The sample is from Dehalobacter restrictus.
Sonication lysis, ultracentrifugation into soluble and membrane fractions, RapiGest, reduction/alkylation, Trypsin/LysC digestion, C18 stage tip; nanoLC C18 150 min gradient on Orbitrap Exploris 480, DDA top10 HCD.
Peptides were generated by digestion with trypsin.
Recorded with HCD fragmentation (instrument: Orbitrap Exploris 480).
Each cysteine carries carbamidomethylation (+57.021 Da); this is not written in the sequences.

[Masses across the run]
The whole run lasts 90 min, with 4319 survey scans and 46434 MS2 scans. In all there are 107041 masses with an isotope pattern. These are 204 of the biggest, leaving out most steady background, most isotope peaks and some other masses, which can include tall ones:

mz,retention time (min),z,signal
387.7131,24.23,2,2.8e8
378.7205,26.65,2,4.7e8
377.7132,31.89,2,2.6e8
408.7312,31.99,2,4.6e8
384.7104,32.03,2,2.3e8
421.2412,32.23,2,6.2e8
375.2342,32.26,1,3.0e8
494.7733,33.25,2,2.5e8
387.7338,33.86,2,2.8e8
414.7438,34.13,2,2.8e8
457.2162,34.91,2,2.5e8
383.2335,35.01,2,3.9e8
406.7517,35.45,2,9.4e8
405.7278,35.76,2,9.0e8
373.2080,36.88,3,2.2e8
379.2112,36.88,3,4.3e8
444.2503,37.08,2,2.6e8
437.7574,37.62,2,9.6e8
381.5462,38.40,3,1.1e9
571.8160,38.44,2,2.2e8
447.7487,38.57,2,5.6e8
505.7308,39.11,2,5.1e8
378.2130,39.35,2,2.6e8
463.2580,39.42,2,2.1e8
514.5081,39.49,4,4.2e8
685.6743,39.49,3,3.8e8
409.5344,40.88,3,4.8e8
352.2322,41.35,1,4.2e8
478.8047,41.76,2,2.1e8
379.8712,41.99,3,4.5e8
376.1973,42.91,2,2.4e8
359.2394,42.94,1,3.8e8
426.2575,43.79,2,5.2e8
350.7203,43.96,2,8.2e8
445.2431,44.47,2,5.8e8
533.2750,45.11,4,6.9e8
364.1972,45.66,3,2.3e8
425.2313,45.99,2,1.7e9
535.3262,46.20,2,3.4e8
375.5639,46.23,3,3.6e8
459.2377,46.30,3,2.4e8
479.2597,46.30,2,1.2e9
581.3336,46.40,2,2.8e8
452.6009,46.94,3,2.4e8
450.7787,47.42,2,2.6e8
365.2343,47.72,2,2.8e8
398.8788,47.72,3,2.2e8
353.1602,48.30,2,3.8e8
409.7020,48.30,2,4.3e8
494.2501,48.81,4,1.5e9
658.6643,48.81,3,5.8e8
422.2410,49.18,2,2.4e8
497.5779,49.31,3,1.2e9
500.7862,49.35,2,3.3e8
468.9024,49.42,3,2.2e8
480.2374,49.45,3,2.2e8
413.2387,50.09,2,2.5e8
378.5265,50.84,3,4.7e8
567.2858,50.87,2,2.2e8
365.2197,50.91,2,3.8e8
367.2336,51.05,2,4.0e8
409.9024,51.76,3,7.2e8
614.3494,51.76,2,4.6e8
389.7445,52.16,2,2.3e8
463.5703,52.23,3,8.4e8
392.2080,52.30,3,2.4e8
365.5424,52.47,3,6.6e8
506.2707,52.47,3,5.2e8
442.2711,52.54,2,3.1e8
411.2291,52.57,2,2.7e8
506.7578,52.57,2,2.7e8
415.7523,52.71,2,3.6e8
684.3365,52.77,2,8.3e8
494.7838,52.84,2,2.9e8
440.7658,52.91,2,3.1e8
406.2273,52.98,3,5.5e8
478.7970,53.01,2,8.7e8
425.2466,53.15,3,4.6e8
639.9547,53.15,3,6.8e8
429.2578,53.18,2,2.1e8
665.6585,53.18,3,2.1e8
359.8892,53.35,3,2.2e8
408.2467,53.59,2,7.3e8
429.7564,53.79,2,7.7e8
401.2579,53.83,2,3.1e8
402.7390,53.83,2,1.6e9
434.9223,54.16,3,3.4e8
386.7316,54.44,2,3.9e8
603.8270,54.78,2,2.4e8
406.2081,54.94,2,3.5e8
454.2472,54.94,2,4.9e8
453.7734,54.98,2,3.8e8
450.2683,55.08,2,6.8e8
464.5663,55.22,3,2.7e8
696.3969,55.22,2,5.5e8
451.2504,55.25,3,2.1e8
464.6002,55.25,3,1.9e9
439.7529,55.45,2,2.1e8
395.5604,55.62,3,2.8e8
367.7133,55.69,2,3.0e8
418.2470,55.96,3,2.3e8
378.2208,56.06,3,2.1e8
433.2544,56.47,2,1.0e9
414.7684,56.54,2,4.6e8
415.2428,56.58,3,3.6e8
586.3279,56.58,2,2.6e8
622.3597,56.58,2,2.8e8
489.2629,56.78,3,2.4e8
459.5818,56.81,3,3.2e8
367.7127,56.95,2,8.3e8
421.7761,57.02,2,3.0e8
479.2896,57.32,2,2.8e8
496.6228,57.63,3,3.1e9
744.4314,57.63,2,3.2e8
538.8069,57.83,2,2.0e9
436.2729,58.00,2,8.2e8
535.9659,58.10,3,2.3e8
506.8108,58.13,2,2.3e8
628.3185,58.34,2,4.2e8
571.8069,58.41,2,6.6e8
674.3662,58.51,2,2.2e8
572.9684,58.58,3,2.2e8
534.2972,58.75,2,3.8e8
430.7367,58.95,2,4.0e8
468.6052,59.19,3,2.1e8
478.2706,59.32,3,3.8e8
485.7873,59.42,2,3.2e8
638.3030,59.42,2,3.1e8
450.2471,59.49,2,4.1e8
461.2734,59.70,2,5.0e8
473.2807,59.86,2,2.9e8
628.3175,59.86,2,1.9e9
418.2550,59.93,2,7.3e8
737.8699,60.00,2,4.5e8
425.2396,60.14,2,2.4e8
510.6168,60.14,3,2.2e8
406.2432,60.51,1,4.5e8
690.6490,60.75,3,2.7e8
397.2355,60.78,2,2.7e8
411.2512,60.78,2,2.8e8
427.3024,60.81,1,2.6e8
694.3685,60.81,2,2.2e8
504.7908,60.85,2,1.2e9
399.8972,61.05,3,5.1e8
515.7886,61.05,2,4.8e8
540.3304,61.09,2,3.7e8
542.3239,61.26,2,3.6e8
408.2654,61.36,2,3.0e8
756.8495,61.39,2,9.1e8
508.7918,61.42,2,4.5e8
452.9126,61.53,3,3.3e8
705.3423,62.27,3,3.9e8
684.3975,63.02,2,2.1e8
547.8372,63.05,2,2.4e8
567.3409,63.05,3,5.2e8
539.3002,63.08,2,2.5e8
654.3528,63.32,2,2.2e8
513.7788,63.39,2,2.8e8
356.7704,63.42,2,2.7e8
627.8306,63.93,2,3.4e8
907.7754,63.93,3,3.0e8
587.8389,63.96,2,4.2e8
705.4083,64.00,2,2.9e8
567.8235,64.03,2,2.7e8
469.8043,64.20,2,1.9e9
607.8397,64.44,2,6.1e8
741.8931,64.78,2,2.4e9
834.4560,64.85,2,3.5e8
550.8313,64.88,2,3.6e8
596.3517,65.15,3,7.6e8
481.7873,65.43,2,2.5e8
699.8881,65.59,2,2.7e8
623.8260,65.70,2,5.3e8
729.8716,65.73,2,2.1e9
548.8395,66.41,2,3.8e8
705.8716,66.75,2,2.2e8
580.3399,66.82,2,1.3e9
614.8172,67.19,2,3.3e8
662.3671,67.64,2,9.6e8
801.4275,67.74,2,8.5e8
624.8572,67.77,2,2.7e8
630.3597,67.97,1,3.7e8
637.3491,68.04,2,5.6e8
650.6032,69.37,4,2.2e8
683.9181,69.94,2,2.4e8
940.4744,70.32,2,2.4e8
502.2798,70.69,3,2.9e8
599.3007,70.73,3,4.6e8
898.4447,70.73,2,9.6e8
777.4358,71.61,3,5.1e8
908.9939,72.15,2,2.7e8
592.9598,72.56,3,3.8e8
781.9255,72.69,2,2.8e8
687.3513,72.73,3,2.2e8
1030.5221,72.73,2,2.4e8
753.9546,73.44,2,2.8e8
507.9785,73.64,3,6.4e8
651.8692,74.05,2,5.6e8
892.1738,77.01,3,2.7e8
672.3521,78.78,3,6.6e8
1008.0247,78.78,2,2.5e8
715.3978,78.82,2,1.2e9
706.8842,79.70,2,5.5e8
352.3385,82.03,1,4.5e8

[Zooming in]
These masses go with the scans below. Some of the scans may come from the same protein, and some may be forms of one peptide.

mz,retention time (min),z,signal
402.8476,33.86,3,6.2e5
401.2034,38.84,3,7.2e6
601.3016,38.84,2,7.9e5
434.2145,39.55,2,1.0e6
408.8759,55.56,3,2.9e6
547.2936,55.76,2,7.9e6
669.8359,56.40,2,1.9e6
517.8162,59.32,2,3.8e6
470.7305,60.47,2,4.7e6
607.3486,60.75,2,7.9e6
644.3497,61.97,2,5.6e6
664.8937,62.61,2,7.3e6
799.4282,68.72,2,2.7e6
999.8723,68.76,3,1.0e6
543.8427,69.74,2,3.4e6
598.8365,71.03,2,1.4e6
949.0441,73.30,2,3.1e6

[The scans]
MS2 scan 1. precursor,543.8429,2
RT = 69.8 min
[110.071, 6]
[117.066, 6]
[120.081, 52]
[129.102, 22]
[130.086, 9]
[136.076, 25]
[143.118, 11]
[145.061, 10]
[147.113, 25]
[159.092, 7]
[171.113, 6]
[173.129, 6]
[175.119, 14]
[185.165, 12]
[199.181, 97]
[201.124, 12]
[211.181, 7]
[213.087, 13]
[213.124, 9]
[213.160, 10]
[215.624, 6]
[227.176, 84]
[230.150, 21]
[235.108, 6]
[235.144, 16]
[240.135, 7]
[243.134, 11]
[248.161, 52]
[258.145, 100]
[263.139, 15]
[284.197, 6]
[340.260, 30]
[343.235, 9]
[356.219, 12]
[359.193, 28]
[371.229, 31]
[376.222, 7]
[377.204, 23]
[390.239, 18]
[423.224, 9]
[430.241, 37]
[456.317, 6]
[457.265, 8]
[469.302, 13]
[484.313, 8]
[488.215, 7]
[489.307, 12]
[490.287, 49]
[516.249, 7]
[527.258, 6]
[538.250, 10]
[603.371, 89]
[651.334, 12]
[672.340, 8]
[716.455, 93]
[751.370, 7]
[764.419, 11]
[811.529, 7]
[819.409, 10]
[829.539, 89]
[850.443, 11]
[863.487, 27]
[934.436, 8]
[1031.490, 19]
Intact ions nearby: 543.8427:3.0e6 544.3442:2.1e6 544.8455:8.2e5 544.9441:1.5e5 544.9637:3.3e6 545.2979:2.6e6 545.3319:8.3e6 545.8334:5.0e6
Peak identities:
ion	m/z
a2	117.07
y1-H2O	129.10
y1-NH3	130.09
internal GI-CO	143.12
b2	145.06
y1	147.11
internal GI	171.11
internal IL-CO	199.18
internal IL	227.18
a3	230.15
b3-H2O	240.14
internal LE	243.13
y2	248.16
b3	258.15
internal GIL	284.20
internal ILI	340.26
a4	343.24
internal LLE	356.22
y3-H2O	359.19
b4	371.23
y3	377.20
a5	456.32
internal LLET	457.27
internal ILLE	469.30
b5	484.31
y4	490.29
y5	603.37
y6	716.46
y7-H2O	811.53
y7	829.54
Peptide matches:
#1 SGILILLETK (prob. 99%)

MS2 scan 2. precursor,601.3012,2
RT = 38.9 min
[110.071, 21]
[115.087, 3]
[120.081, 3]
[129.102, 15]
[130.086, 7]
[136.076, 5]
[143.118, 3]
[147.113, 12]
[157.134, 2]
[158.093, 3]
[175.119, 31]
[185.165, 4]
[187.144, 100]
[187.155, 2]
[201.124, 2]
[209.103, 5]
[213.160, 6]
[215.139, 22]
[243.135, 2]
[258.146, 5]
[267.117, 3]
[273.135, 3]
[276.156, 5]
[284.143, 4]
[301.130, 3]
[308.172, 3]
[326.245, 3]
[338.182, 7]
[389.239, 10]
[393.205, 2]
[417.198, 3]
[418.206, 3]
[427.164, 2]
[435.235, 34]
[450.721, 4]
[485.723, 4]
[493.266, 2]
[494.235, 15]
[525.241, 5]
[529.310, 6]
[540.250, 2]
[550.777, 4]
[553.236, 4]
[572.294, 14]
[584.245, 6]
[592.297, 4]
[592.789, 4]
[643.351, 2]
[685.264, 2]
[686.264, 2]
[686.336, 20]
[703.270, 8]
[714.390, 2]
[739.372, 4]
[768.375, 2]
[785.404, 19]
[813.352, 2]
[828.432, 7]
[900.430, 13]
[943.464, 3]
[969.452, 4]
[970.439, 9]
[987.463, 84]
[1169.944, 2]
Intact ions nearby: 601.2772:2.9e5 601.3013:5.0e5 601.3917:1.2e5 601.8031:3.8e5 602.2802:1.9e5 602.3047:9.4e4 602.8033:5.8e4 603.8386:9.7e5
Peak identities:
ion	m/z
imm H	110.07
imm Y	136.08
y1-NH3	158.09
y1	175.12
a2	187.14
internal LS	201.12
b2	215.14
y2	338.18
y6²⁺	393.21
b4	417.20
y3-NH3	418.21
y3	435.24
y7²⁺	450.72
y8-NH3²⁺	485.72
y8²⁺	494.24
y9²⁺	550.78
y4	572.29
prec-H2O²⁺	592.30
prec-NH3²⁺	592.79
y5	686.34
y6-NH3	768.38
y6	785.40
y7	900.43
y8-H2O	969.45
y8-NH3	970.44
y8	987.46
Peptide matches:
#1 TLSDVNHPYR (prob. 99%)

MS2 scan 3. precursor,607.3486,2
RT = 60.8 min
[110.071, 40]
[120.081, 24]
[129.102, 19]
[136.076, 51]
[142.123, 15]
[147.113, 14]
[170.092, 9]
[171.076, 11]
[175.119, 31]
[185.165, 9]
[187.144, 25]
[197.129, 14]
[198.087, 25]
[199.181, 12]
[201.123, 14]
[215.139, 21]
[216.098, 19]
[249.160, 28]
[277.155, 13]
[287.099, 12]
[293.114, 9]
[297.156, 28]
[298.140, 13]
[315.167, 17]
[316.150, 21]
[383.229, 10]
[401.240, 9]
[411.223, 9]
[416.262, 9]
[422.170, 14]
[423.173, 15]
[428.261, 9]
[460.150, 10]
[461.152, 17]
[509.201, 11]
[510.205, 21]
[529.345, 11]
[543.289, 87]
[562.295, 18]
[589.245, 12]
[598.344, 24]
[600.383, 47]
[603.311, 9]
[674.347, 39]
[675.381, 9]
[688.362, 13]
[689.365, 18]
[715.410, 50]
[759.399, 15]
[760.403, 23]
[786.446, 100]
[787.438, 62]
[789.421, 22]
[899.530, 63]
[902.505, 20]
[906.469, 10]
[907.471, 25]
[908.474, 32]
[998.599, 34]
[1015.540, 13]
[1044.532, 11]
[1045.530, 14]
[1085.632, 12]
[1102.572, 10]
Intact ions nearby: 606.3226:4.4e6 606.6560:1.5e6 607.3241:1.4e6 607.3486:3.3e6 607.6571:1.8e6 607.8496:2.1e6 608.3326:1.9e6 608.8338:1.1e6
Peak identities:
ion	m/z
y1	175.12
b2-H2O	198.09
b2	216.10
b3-H2O	297.16
b3-NH3	298.14
b3	315.17
b4-NH3	411.22
y3	416.26
y4	529.35
prec-H2O²⁺	598.34
y5	600.38
y6	715.41
y7	786.45
y8	899.53
y9	998.60
y10	1085.63
Peptide matches:
#1 QSVIADAIQLR (prob. 99%)

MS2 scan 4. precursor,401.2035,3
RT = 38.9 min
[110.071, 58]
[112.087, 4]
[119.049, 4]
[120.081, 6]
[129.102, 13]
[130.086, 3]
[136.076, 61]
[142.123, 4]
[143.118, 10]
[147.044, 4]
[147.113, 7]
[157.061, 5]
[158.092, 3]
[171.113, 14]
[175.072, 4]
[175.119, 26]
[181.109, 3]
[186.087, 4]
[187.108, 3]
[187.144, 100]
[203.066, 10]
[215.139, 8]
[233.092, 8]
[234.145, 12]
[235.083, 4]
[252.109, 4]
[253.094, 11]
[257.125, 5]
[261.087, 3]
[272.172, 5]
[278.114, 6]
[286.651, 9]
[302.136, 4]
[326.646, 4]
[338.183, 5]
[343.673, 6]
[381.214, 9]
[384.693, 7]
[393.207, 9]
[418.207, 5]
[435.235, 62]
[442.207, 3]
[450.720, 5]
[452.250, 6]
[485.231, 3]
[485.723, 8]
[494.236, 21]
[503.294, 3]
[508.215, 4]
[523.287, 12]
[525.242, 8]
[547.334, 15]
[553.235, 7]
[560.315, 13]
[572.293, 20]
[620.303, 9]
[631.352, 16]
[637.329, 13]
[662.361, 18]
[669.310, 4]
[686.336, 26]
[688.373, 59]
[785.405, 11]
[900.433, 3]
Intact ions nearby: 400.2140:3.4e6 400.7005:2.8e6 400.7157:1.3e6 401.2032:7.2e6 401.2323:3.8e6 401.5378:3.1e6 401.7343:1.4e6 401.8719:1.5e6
Same neutral mass as scan 2, at another charge and at about the same time. Shared peaks include scan 2's y3, y4, y5, y6, y6²⁺, y7, y7²⁺ and y8²⁺.
Peak identities:
ion	m/z
imm H	110.07
imm R-NH3	112.09
imm Y	136.08
y1-NH3	158.09
internal SD-CO	175.07
y1	175.12
a2	187.14
internal SD	203.07
b2	215.14
internal NH	252.11
y4²⁺	286.65
internal SDV	302.14
y2	338.18
y5²⁺	343.67
y6-NH3²⁺	384.69
y6²⁺	393.21
y3-NH3	418.21
y3	435.24
y7-NH3²⁺	442.21
y7²⁺	450.72
y8-H2O²⁺	485.23
y8-NH3²⁺	485.72
y8²⁺	494.24
y4	572.29
y5-NH3	669.31
y5	686.34
y6	785.41
y7	900.43
Peptide matches:
#1 TLSDVNHPYR (prob. 99%)

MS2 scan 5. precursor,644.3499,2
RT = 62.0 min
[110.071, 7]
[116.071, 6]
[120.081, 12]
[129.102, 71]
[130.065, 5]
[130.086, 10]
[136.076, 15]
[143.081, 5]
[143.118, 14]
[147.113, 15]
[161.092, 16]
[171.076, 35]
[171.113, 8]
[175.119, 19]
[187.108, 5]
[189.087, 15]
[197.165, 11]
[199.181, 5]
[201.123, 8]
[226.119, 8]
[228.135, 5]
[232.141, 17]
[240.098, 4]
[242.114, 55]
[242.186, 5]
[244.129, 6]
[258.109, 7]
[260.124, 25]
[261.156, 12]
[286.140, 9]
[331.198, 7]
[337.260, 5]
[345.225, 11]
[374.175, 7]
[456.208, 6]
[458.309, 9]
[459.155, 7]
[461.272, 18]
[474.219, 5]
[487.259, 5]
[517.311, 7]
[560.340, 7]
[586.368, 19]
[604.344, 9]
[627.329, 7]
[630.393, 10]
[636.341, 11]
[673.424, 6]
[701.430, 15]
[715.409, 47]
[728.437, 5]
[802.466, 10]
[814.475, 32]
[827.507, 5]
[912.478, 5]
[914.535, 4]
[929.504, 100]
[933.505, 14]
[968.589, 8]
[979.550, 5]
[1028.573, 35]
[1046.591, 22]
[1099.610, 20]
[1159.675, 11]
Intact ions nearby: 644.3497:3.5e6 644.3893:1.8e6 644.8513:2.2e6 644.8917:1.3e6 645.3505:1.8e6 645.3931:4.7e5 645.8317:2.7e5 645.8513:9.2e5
Peak identities:
ion	m/z
internal AV-CO	143.12
a2	161.09
b2-H2O	171.08
internal AV	171.11
y1	175.12
b2	189.09
y2	232.14
internal EQ-H2O	240.10
b3-H2O	242.11
internal EQ	258.11
b3	260.12
internal AVD	286.14
y3	345.23
b5-H2O	456.21
y4	458.31
b5	474.22
y5	586.37
y6	715.41
y7	814.48
y8-NH3	912.48
y8	929.50
y9	1028.57
y10	1099.61
Peptide matches:
#1 TSAVDVEQILGR (prob. 99%)
Further peaks fit a co-eluting peptide: KLLMELVSLNK, 2+, precursor 644.39. Ions: y1 147.11, b2 242.19, y2 261.16, y4 461.27, y5 560.34, y6 673.42, b6 728.44, y7 802.47, b7 827.51, b8 914.54, y8 933.51, y9 1046.59, y10 1159.68

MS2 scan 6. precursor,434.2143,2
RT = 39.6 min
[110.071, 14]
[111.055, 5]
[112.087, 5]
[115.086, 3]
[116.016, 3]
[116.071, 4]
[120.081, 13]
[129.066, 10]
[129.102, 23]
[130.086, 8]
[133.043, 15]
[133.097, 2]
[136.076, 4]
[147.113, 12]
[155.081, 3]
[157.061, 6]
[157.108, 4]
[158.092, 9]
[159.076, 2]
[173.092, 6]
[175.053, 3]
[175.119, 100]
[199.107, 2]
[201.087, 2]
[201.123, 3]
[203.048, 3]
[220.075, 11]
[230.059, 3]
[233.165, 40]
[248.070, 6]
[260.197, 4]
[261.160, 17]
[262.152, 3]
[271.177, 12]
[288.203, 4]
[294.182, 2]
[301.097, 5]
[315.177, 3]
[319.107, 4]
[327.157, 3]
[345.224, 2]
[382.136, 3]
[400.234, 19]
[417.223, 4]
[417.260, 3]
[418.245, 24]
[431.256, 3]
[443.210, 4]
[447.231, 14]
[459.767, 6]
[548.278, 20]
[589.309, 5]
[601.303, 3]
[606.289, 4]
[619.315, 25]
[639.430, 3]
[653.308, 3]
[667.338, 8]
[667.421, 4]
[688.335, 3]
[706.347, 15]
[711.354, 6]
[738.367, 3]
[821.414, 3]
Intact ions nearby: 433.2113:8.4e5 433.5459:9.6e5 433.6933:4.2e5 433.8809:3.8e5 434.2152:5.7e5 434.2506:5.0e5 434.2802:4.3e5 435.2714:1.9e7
Peak identities: no ion series assigned
Peptide matches: not identified

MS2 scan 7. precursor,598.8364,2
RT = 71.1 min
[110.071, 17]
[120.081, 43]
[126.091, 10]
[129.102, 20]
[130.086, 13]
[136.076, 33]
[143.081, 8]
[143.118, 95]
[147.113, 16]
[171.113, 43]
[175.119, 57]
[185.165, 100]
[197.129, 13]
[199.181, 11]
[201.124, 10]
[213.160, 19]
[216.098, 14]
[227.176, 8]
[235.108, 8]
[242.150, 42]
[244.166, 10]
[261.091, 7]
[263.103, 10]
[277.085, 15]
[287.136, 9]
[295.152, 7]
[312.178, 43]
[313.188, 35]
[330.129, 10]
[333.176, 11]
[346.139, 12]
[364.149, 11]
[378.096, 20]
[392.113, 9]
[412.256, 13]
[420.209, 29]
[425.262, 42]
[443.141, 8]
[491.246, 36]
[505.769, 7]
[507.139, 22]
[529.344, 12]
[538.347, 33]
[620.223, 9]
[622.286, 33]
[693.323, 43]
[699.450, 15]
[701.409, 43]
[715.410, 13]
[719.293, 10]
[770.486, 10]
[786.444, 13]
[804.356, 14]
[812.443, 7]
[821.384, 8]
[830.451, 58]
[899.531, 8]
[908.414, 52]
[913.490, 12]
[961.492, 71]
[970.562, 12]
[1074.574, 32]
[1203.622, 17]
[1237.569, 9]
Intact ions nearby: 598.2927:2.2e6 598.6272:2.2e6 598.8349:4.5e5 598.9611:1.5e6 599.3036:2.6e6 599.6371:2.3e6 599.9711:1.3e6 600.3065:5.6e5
Relative to scan 3, this peptide measures about 17.02 Da lighter. The peaks in common include that scan's y1, y4, y6, y7 and y8.
Peak identities:
ion	m/z
y1	175.12
y4	529.34
y6	715.41
y7	786.44
y8	899.53
Peptide matches:
#1 (-17.03)-QSVIADAIQLR (prob. 90%)
Further peaks fit a co-eluting peptide: AVAAVFDTISQAMASGEK, 3+, precursor 599.30. Ions: y1 147.11, b2 171.11, b3 242.15, b4 313.19, y3 333.18, b5 412.26, y4 420.21, y5 491.25, y6 622.29, y7 693.32, y8 821.38, y9 908.41, y12 1237.57

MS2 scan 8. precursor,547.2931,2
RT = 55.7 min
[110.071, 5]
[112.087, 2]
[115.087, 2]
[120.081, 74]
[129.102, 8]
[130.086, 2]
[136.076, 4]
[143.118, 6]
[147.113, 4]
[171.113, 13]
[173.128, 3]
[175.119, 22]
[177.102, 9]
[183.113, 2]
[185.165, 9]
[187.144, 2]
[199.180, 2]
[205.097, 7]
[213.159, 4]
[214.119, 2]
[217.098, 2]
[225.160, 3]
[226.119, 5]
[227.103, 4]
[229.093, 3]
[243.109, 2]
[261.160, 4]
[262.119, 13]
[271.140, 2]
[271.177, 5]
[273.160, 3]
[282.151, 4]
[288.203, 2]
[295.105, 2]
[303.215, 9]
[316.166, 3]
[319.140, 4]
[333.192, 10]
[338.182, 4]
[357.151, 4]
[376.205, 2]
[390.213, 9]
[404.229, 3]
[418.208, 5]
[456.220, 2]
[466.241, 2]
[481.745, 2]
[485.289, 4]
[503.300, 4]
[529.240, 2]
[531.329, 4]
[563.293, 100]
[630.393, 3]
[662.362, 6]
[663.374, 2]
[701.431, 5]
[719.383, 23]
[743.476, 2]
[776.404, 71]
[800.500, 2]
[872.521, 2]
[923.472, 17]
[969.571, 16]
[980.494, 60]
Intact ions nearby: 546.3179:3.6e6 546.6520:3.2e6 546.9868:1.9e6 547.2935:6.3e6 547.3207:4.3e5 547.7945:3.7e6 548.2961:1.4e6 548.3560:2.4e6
Peak identities:
ion	m/z
imm R-NH3	112.09
imm F	120.08
imm Y	136.08
a2	143.12
b2	171.11
y1	175.12
internal GF-CO	177.10
internal GF	205.10
internal GGV	214.12
internal PQ	226.12
internal GFG	262.12
internal GFGG	319.14
y2	338.18
y3	466.24
y4	563.29
y5	662.36
y6	719.38
y7	776.40
y8	923.47
y9	980.49
Peptide matches:
#1 IGFGGVPQYR (prob. 99%)
Further peaks fit a co-eluting peptide: IVNNQVPEILVDKR, 3+, precursor 546.32. Ions: b2 213.16, y2 303.22, y5 630.39, y6 743.48, y7 872.52, y8 969.57

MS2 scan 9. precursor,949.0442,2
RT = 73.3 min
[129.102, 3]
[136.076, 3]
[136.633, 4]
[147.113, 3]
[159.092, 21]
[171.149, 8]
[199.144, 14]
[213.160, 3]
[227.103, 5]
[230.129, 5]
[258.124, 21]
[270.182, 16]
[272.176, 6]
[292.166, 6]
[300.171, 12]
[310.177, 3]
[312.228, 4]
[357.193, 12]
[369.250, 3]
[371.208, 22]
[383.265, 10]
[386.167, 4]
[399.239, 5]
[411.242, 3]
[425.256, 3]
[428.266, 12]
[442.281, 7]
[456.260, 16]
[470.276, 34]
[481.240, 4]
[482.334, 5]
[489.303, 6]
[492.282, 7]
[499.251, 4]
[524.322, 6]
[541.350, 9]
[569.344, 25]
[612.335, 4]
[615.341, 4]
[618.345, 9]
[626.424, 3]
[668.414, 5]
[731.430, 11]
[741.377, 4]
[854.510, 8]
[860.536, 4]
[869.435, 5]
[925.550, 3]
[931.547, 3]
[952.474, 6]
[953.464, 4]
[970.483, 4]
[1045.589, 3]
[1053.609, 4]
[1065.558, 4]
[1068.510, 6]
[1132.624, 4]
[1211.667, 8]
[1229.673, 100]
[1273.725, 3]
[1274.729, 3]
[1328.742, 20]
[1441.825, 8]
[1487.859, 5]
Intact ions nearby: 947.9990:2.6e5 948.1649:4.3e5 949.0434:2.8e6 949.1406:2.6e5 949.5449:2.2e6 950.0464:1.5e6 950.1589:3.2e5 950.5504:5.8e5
Peak identities:
ion	m/z
y1-H2O	129.10
y1	147.11
imm W	159.09
a2	171.15
b2	199.14
internal LV	213.16
internal AW-CO	230.13
internal AW	258.12
b3	270.18
internal WL-CO	272.18
internal WL	300.17
internal VAW	357.19
internal AWL	371.21
internal PSNS	386.17
internal WLV	399.24
a4	428.27
b4	456.26
internal VAWL	470.28
y4	489.30
internal PSNSI	499.25
a5	541.35
b5	569.34
internal PSNSIL	612.34
y11²⁺	615.34
y5	618.35
b6	668.41
y6	731.43
y8	931.55
y9	1045.59
y10	1132.62
y11-H2O	1211.67
y11	1229.67
y12	1328.74
y13	1441.83
Peptide matches:
#1 VVAWLVPSNSILEQTIK (prob. 99%)

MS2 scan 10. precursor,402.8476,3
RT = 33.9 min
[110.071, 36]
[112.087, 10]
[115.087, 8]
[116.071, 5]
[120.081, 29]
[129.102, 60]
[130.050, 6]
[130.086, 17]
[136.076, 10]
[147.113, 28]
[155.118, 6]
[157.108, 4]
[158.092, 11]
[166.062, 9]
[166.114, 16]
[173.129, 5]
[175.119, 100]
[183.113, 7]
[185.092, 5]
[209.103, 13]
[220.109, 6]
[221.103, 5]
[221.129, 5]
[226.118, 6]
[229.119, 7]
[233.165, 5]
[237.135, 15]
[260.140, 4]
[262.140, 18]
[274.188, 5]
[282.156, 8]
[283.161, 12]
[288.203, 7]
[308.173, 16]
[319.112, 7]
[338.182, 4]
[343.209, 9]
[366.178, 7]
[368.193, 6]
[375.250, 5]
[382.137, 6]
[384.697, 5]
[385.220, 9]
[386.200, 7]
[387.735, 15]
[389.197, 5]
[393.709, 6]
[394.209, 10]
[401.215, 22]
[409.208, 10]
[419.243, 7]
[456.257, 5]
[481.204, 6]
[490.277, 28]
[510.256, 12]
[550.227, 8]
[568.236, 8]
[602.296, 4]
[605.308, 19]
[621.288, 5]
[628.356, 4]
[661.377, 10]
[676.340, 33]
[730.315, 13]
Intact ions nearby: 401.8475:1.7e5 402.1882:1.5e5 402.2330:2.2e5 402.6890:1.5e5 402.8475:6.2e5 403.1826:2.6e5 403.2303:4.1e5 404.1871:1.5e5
Peak identities:
ion	m/z
imm H	110.07
imm F	120.08
y1-H2O	129.10
y1-NH3	130.09
y1	147.11
b2	237.14
y2	262.14
a3	338.18
b3	366.18
internal HED	382.14
y3	409.21
b4	481.20
y4	510.26
b5-H2O	550.23
b5	568.24
y5-H2O	621.29
Peptide matches:
#1 VHEDSETFDK (prob. 99%)

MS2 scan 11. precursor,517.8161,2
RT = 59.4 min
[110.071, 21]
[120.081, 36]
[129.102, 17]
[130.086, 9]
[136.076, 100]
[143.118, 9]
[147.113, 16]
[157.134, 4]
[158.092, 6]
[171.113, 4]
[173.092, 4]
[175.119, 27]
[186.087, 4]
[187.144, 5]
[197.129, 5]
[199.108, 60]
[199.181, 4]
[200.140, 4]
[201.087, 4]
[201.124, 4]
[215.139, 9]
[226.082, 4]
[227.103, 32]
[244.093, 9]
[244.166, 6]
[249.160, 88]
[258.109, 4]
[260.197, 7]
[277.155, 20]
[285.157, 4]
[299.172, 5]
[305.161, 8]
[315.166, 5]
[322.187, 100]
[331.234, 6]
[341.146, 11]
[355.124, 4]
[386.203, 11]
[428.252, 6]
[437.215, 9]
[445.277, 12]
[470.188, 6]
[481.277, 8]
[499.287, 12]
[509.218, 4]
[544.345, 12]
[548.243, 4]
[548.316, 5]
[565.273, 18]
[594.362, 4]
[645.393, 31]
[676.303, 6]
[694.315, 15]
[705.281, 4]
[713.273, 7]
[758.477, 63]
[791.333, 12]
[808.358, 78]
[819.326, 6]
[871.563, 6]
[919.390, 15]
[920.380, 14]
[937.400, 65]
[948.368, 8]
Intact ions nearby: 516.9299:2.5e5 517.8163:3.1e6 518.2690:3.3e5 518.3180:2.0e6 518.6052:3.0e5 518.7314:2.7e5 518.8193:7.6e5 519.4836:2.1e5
Peak identities:
ion	m/z
y1-H2O	129.10
y1-NH3	130.09
imm Y	136.08
y1	147.11
a2	249.16
y2	260.20
b2	277.16
internal VNA	285.16
internal NAL	299.17
internal TVN	315.17
y3	331.23
internal TVNA	386.20
y4-NH3	428.25
y4	445.28
y5	544.35
y6	645.39
y7	758.48
y8	871.56
Peptide matches:
#1 YIITVNALK (prob. 99%)

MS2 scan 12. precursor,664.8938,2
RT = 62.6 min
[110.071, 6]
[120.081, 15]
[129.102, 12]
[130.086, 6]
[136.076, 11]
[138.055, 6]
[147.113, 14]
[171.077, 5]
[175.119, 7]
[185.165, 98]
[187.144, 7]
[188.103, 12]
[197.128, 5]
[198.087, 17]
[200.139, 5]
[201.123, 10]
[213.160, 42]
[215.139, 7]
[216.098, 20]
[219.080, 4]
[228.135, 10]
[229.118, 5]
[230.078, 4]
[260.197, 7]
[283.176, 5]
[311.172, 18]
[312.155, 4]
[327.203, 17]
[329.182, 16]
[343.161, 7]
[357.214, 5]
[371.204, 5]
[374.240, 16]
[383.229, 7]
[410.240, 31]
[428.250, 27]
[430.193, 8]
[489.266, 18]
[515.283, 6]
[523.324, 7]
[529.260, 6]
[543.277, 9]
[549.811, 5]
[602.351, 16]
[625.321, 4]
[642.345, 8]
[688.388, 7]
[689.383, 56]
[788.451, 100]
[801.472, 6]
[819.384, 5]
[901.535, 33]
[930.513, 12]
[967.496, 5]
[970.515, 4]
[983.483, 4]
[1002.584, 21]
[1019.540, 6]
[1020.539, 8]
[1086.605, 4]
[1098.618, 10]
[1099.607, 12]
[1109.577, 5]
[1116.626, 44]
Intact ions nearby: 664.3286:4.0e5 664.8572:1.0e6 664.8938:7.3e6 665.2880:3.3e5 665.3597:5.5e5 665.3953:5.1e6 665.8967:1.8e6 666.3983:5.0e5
Peak identities:
ion	m/z
y1-H2O	129.10
y1-NH3	130.09
y1	147.11
a2	185.17
internal TI-CO	187.14
internal NT-CO	188.10
internal TI-H2O	197.13
internal NT-H2O	198.09
internal IN-CO	200.14
internal SL	201.12
b2	213.16
internal TI	215.14
internal NT	216.10
internal IN	228.14
internal LD	229.12
internal DN	230.08
y2	260.20
internal INT-H2O	311.17
b3	327.20
internal INT	329.18
internal LDN	343.16
y3-NH3	357.21
y3	374.24
b4-H2O	410.24
b4	428.25
internal SLDN	430.19
y4	489.27
b5-H2O	523.32
y10-H2O²⁺	549.81
y5	602.35
y6	689.38
y7	788.45
y8	901.54
y9	1002.58
y10-H2O	1098.62
y10-NH3	1099.61
y10	1116.63
Peptide matches:
#1 VINTIVSLDNIK (prob. 99%)

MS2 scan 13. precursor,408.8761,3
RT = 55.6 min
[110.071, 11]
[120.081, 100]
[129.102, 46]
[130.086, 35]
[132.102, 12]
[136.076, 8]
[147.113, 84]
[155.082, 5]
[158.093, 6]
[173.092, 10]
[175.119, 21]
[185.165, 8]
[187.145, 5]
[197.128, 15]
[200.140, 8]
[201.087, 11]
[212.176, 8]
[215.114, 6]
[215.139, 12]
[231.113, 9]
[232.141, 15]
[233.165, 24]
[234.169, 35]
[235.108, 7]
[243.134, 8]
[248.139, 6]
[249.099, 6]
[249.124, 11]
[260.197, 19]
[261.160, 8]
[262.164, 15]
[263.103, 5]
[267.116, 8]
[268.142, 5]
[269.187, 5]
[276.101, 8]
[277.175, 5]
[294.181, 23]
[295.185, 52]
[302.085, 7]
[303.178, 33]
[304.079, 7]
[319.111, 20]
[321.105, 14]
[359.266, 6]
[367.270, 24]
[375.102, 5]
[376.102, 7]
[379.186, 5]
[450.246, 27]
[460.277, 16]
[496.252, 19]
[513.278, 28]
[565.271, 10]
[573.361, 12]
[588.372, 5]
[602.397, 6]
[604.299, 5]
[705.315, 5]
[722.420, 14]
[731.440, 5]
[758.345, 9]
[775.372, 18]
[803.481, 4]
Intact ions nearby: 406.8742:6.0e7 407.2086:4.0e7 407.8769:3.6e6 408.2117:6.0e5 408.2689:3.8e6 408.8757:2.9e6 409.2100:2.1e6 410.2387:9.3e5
Peak identities:
ion	m/z
imm F	120.08
y1-NH3	158.09
y1	175.12
y2-NH3	215.11
y2	232.14
b4-H2O²⁺	248.14
b2-NH3	268.14
y3	303.18
b6-H2O²⁺	379.19
y4	450.25
b4-NH3	496.25
b4	513.28
y5	565.27
b6-NH3	758.35
b6	775.37
Peptide matches:
#1 QRLDFDFAGR (prob. 99%)

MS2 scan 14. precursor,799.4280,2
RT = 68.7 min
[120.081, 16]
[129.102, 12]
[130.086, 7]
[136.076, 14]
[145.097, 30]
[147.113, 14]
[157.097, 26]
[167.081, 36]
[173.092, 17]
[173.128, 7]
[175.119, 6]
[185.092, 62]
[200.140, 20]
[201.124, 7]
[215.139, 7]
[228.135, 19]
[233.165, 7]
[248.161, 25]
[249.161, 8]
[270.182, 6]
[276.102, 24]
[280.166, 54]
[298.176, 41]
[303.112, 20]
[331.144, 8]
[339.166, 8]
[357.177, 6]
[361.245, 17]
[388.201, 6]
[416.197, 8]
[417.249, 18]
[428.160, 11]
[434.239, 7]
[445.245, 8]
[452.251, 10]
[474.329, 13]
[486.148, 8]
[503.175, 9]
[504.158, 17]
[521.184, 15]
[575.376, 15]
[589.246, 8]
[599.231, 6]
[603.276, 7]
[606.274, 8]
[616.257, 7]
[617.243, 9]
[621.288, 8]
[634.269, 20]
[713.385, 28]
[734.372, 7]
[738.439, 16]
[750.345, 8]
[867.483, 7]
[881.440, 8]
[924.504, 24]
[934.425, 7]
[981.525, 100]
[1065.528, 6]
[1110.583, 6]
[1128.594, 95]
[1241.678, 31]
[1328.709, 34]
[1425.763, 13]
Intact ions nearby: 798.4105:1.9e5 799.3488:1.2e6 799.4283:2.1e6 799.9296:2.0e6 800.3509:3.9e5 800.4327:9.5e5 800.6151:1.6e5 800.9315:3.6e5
Peak identities:
ion	m/z
imm F	120.08
y1-H2O	129.10
y1-NH3	130.09
imm Y	136.08
a2	145.10
y1	147.11
internal PS-CO	157.10
internal PS-H2O	167.08
b2	173.09
internal SL-CO	173.13
internal PS	185.09
internal SL	201.12
internal TL	215.14
y2	248.16
internal PSL-H2O	280.17
internal PSL	298.18
b4-H2O	339.17
b4	357.18
y3	361.25
internal PSLF	445.25
b5-H2O	452.25
y4	474.33
y5	575.38
y13²⁺	713.39
y6	738.44
y7	867.48
y8	924.50
y9	981.53
y10-H2O	1110.58
y10	1128.59
y11	1241.68
y12	1328.71
y13	1425.76
Peptide matches:
#1 TAPSLFGGEYTLLTK (prob. 99%)

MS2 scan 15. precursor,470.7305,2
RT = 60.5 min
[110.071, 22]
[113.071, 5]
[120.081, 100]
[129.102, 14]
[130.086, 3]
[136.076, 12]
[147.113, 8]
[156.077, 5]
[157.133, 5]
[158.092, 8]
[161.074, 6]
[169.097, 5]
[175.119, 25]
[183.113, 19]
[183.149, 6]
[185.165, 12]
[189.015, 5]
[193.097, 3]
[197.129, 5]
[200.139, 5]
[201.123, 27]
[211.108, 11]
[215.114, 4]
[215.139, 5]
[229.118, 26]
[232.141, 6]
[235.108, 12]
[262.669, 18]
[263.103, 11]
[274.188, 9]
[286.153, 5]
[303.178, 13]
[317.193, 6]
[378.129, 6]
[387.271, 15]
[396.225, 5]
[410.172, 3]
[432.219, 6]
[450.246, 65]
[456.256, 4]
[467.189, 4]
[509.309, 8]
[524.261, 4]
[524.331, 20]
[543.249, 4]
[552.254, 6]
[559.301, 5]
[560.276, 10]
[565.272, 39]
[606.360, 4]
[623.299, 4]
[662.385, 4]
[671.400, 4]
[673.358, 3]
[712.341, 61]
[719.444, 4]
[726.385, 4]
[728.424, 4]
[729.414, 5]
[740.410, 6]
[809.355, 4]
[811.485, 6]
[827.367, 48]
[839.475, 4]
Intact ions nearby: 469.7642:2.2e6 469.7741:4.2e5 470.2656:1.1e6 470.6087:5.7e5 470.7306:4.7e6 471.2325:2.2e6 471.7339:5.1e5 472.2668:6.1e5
Compared with scan 13, this peptide measures about 284.16 Da lighter. Recurring here: scan 13's y1, y2, y3, y4 and y5. Moved by the same mass: scan 13's b4 to 229.12 (b2 here).
Peak identities:
ion	m/z
imm F	120.08
y1-NH3	158.09
y1	175.12
a2	201.12
b2-H2O	211.11
y2-NH3	215.11
b2	229.12
y2	232.14
internal DF-CO	235.11
internal DF	263.10
y3-NH3	286.15
y3	303.18
internal DFD	378.13
internal FDF	410.17
y4	450.25
y5	565.27
y6	712.34
y7-H2O	809.36
y7	827.37
Peptide matches:
#1 LDFDFAGR (prob. 99%)

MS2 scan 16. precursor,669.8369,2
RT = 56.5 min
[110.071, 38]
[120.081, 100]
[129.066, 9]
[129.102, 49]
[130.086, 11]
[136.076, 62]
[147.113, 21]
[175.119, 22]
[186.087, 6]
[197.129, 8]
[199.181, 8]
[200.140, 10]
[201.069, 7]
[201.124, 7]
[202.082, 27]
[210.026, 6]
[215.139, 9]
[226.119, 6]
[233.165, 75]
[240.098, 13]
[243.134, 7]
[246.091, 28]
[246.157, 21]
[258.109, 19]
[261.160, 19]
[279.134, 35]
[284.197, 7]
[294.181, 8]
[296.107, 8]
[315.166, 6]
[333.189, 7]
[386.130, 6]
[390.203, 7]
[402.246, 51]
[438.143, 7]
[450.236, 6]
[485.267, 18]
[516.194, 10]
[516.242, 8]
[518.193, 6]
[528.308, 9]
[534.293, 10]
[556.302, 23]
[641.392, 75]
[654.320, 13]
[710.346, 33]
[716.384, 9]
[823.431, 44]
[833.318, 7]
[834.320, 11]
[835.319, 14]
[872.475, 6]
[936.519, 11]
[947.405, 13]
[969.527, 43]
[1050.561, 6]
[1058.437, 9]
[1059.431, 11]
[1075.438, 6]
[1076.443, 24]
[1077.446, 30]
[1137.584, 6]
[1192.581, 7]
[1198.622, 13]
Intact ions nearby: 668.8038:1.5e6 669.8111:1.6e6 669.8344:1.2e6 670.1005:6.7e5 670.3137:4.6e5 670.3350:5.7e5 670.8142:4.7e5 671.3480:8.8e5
Peak identities:
ion	m/z
imm Y	136.08
y1	175.12
b2	202.08
y2	246.16
internal SNI	315.17
b4-NH3	386.13
b5	516.24
y6	710.35
y7	823.43
y8	936.52
y9	1050.56
y10	1137.58
Peptide matches:
#1 SNSNIISYVDAR (prob. 99%)

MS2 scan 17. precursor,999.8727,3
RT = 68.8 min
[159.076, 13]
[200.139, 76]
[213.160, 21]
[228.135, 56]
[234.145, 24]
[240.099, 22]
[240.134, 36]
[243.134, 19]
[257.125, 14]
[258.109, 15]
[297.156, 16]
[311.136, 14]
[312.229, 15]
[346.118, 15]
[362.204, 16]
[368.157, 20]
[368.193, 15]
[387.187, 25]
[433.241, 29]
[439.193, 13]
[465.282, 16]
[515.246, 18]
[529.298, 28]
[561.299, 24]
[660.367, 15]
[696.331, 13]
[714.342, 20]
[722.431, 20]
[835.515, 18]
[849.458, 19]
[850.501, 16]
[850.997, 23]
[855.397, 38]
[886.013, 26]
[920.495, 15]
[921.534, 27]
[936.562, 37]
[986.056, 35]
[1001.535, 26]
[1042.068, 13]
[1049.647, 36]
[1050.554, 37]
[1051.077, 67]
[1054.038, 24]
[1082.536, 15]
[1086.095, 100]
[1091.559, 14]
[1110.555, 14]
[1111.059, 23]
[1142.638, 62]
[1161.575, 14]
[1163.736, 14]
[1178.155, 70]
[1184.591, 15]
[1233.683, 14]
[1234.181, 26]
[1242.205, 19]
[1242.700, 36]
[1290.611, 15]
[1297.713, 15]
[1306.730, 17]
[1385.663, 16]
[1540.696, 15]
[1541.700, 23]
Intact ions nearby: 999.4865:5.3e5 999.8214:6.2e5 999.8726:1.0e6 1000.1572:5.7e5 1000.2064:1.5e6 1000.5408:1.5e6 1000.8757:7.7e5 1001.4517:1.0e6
Peak identities:
ion	m/z
y2	234.15
b3-H2O	240.13
internal AAGG	257.13
internal VLV	312.23
y3	362.20
b4	387.19
y4	433.24
b5	515.25
y5	561.30
y6	660.37
b7-H2O	696.33
b7	714.34
y16²⁺	850.50
y16²⁺ iso1	851.00
y17²⁺	886.01
y18²⁺	921.53
y19²⁺	986.06
y20-NH3²⁺	1042.07
y21²⁺	1086.10
y22²⁺	1142.64
y23²⁺	1178.16
y24-NH3²⁺	1233.68
y24-NH3²⁺ iso1	1234.18
Peptide matches:
#1 GSIEQQALAEEAAGGAYIRPIVLVQAQSK (prob. 99%)

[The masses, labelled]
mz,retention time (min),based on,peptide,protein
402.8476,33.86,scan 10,VHEDSETFDK,Restriction endonuclease (A0A857DEX7)
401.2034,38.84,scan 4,TLSDVNHPYR,Restriction endonuclease (A0A857DEX7)
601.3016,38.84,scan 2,TLSDVNHPYR,Restriction endonuclease (A0A857DEX7)
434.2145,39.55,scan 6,not assigned,-
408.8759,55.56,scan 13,QRLDFDFAGR,Restriction endonuclease (A0A857DEX7)
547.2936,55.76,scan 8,IGFGGVPQYR,Restriction endonuclease (A0A857DEX7)
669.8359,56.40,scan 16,SNSNIISYVDAR,Restriction endonuclease (A0A857DEX7)
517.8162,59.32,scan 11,YIITVNALK,Restriction endonuclease (A0A857DEX7)
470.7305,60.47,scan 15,LDFDFAGR,Restriction endonuclease (A0A857DEX7)
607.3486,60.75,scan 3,QSVIADAIQLR,Restriction endonuclease (A0A857DEX7)
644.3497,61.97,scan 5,TSAVDVEQILGR,Restriction endonuclease (A0A857DEX7)
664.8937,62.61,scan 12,VINTIVSLDNIK,Restriction endonuclease (A0A857DEX7)
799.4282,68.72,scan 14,TAPSLFGGEYTLLTK,Restriction endonuclease (A0A857DEX7)
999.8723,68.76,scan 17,GSIEQQALAEEAAGGAYIRPIVLVQAQSK,Restriction endonuclease (A0A857DEX7)
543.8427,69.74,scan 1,SGILILLETK,Restriction endonuclease (A0A857DEX7)
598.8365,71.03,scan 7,(-17.03)-QSVIADAIQLR,Restriction endonuclease (A0A857DEX7)
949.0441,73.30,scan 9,VVAWLVPSNSILEQTIK,Restriction endonuclease (A0A857DEX7)

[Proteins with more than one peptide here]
- Scans 1, 2, 3, 4, 5, 7, 8, 9, 10, 11, 12, 13, 14, 15, 16 and 17: 14 peptides of Restriction endonuclease (GQ588_03695, A0A857DEX7). These scans cover residues 42-51, 92-128, 246-257, 278-327, 366-374, 392-403, 565-579, 760-771 and 802-811 of its 867 residues.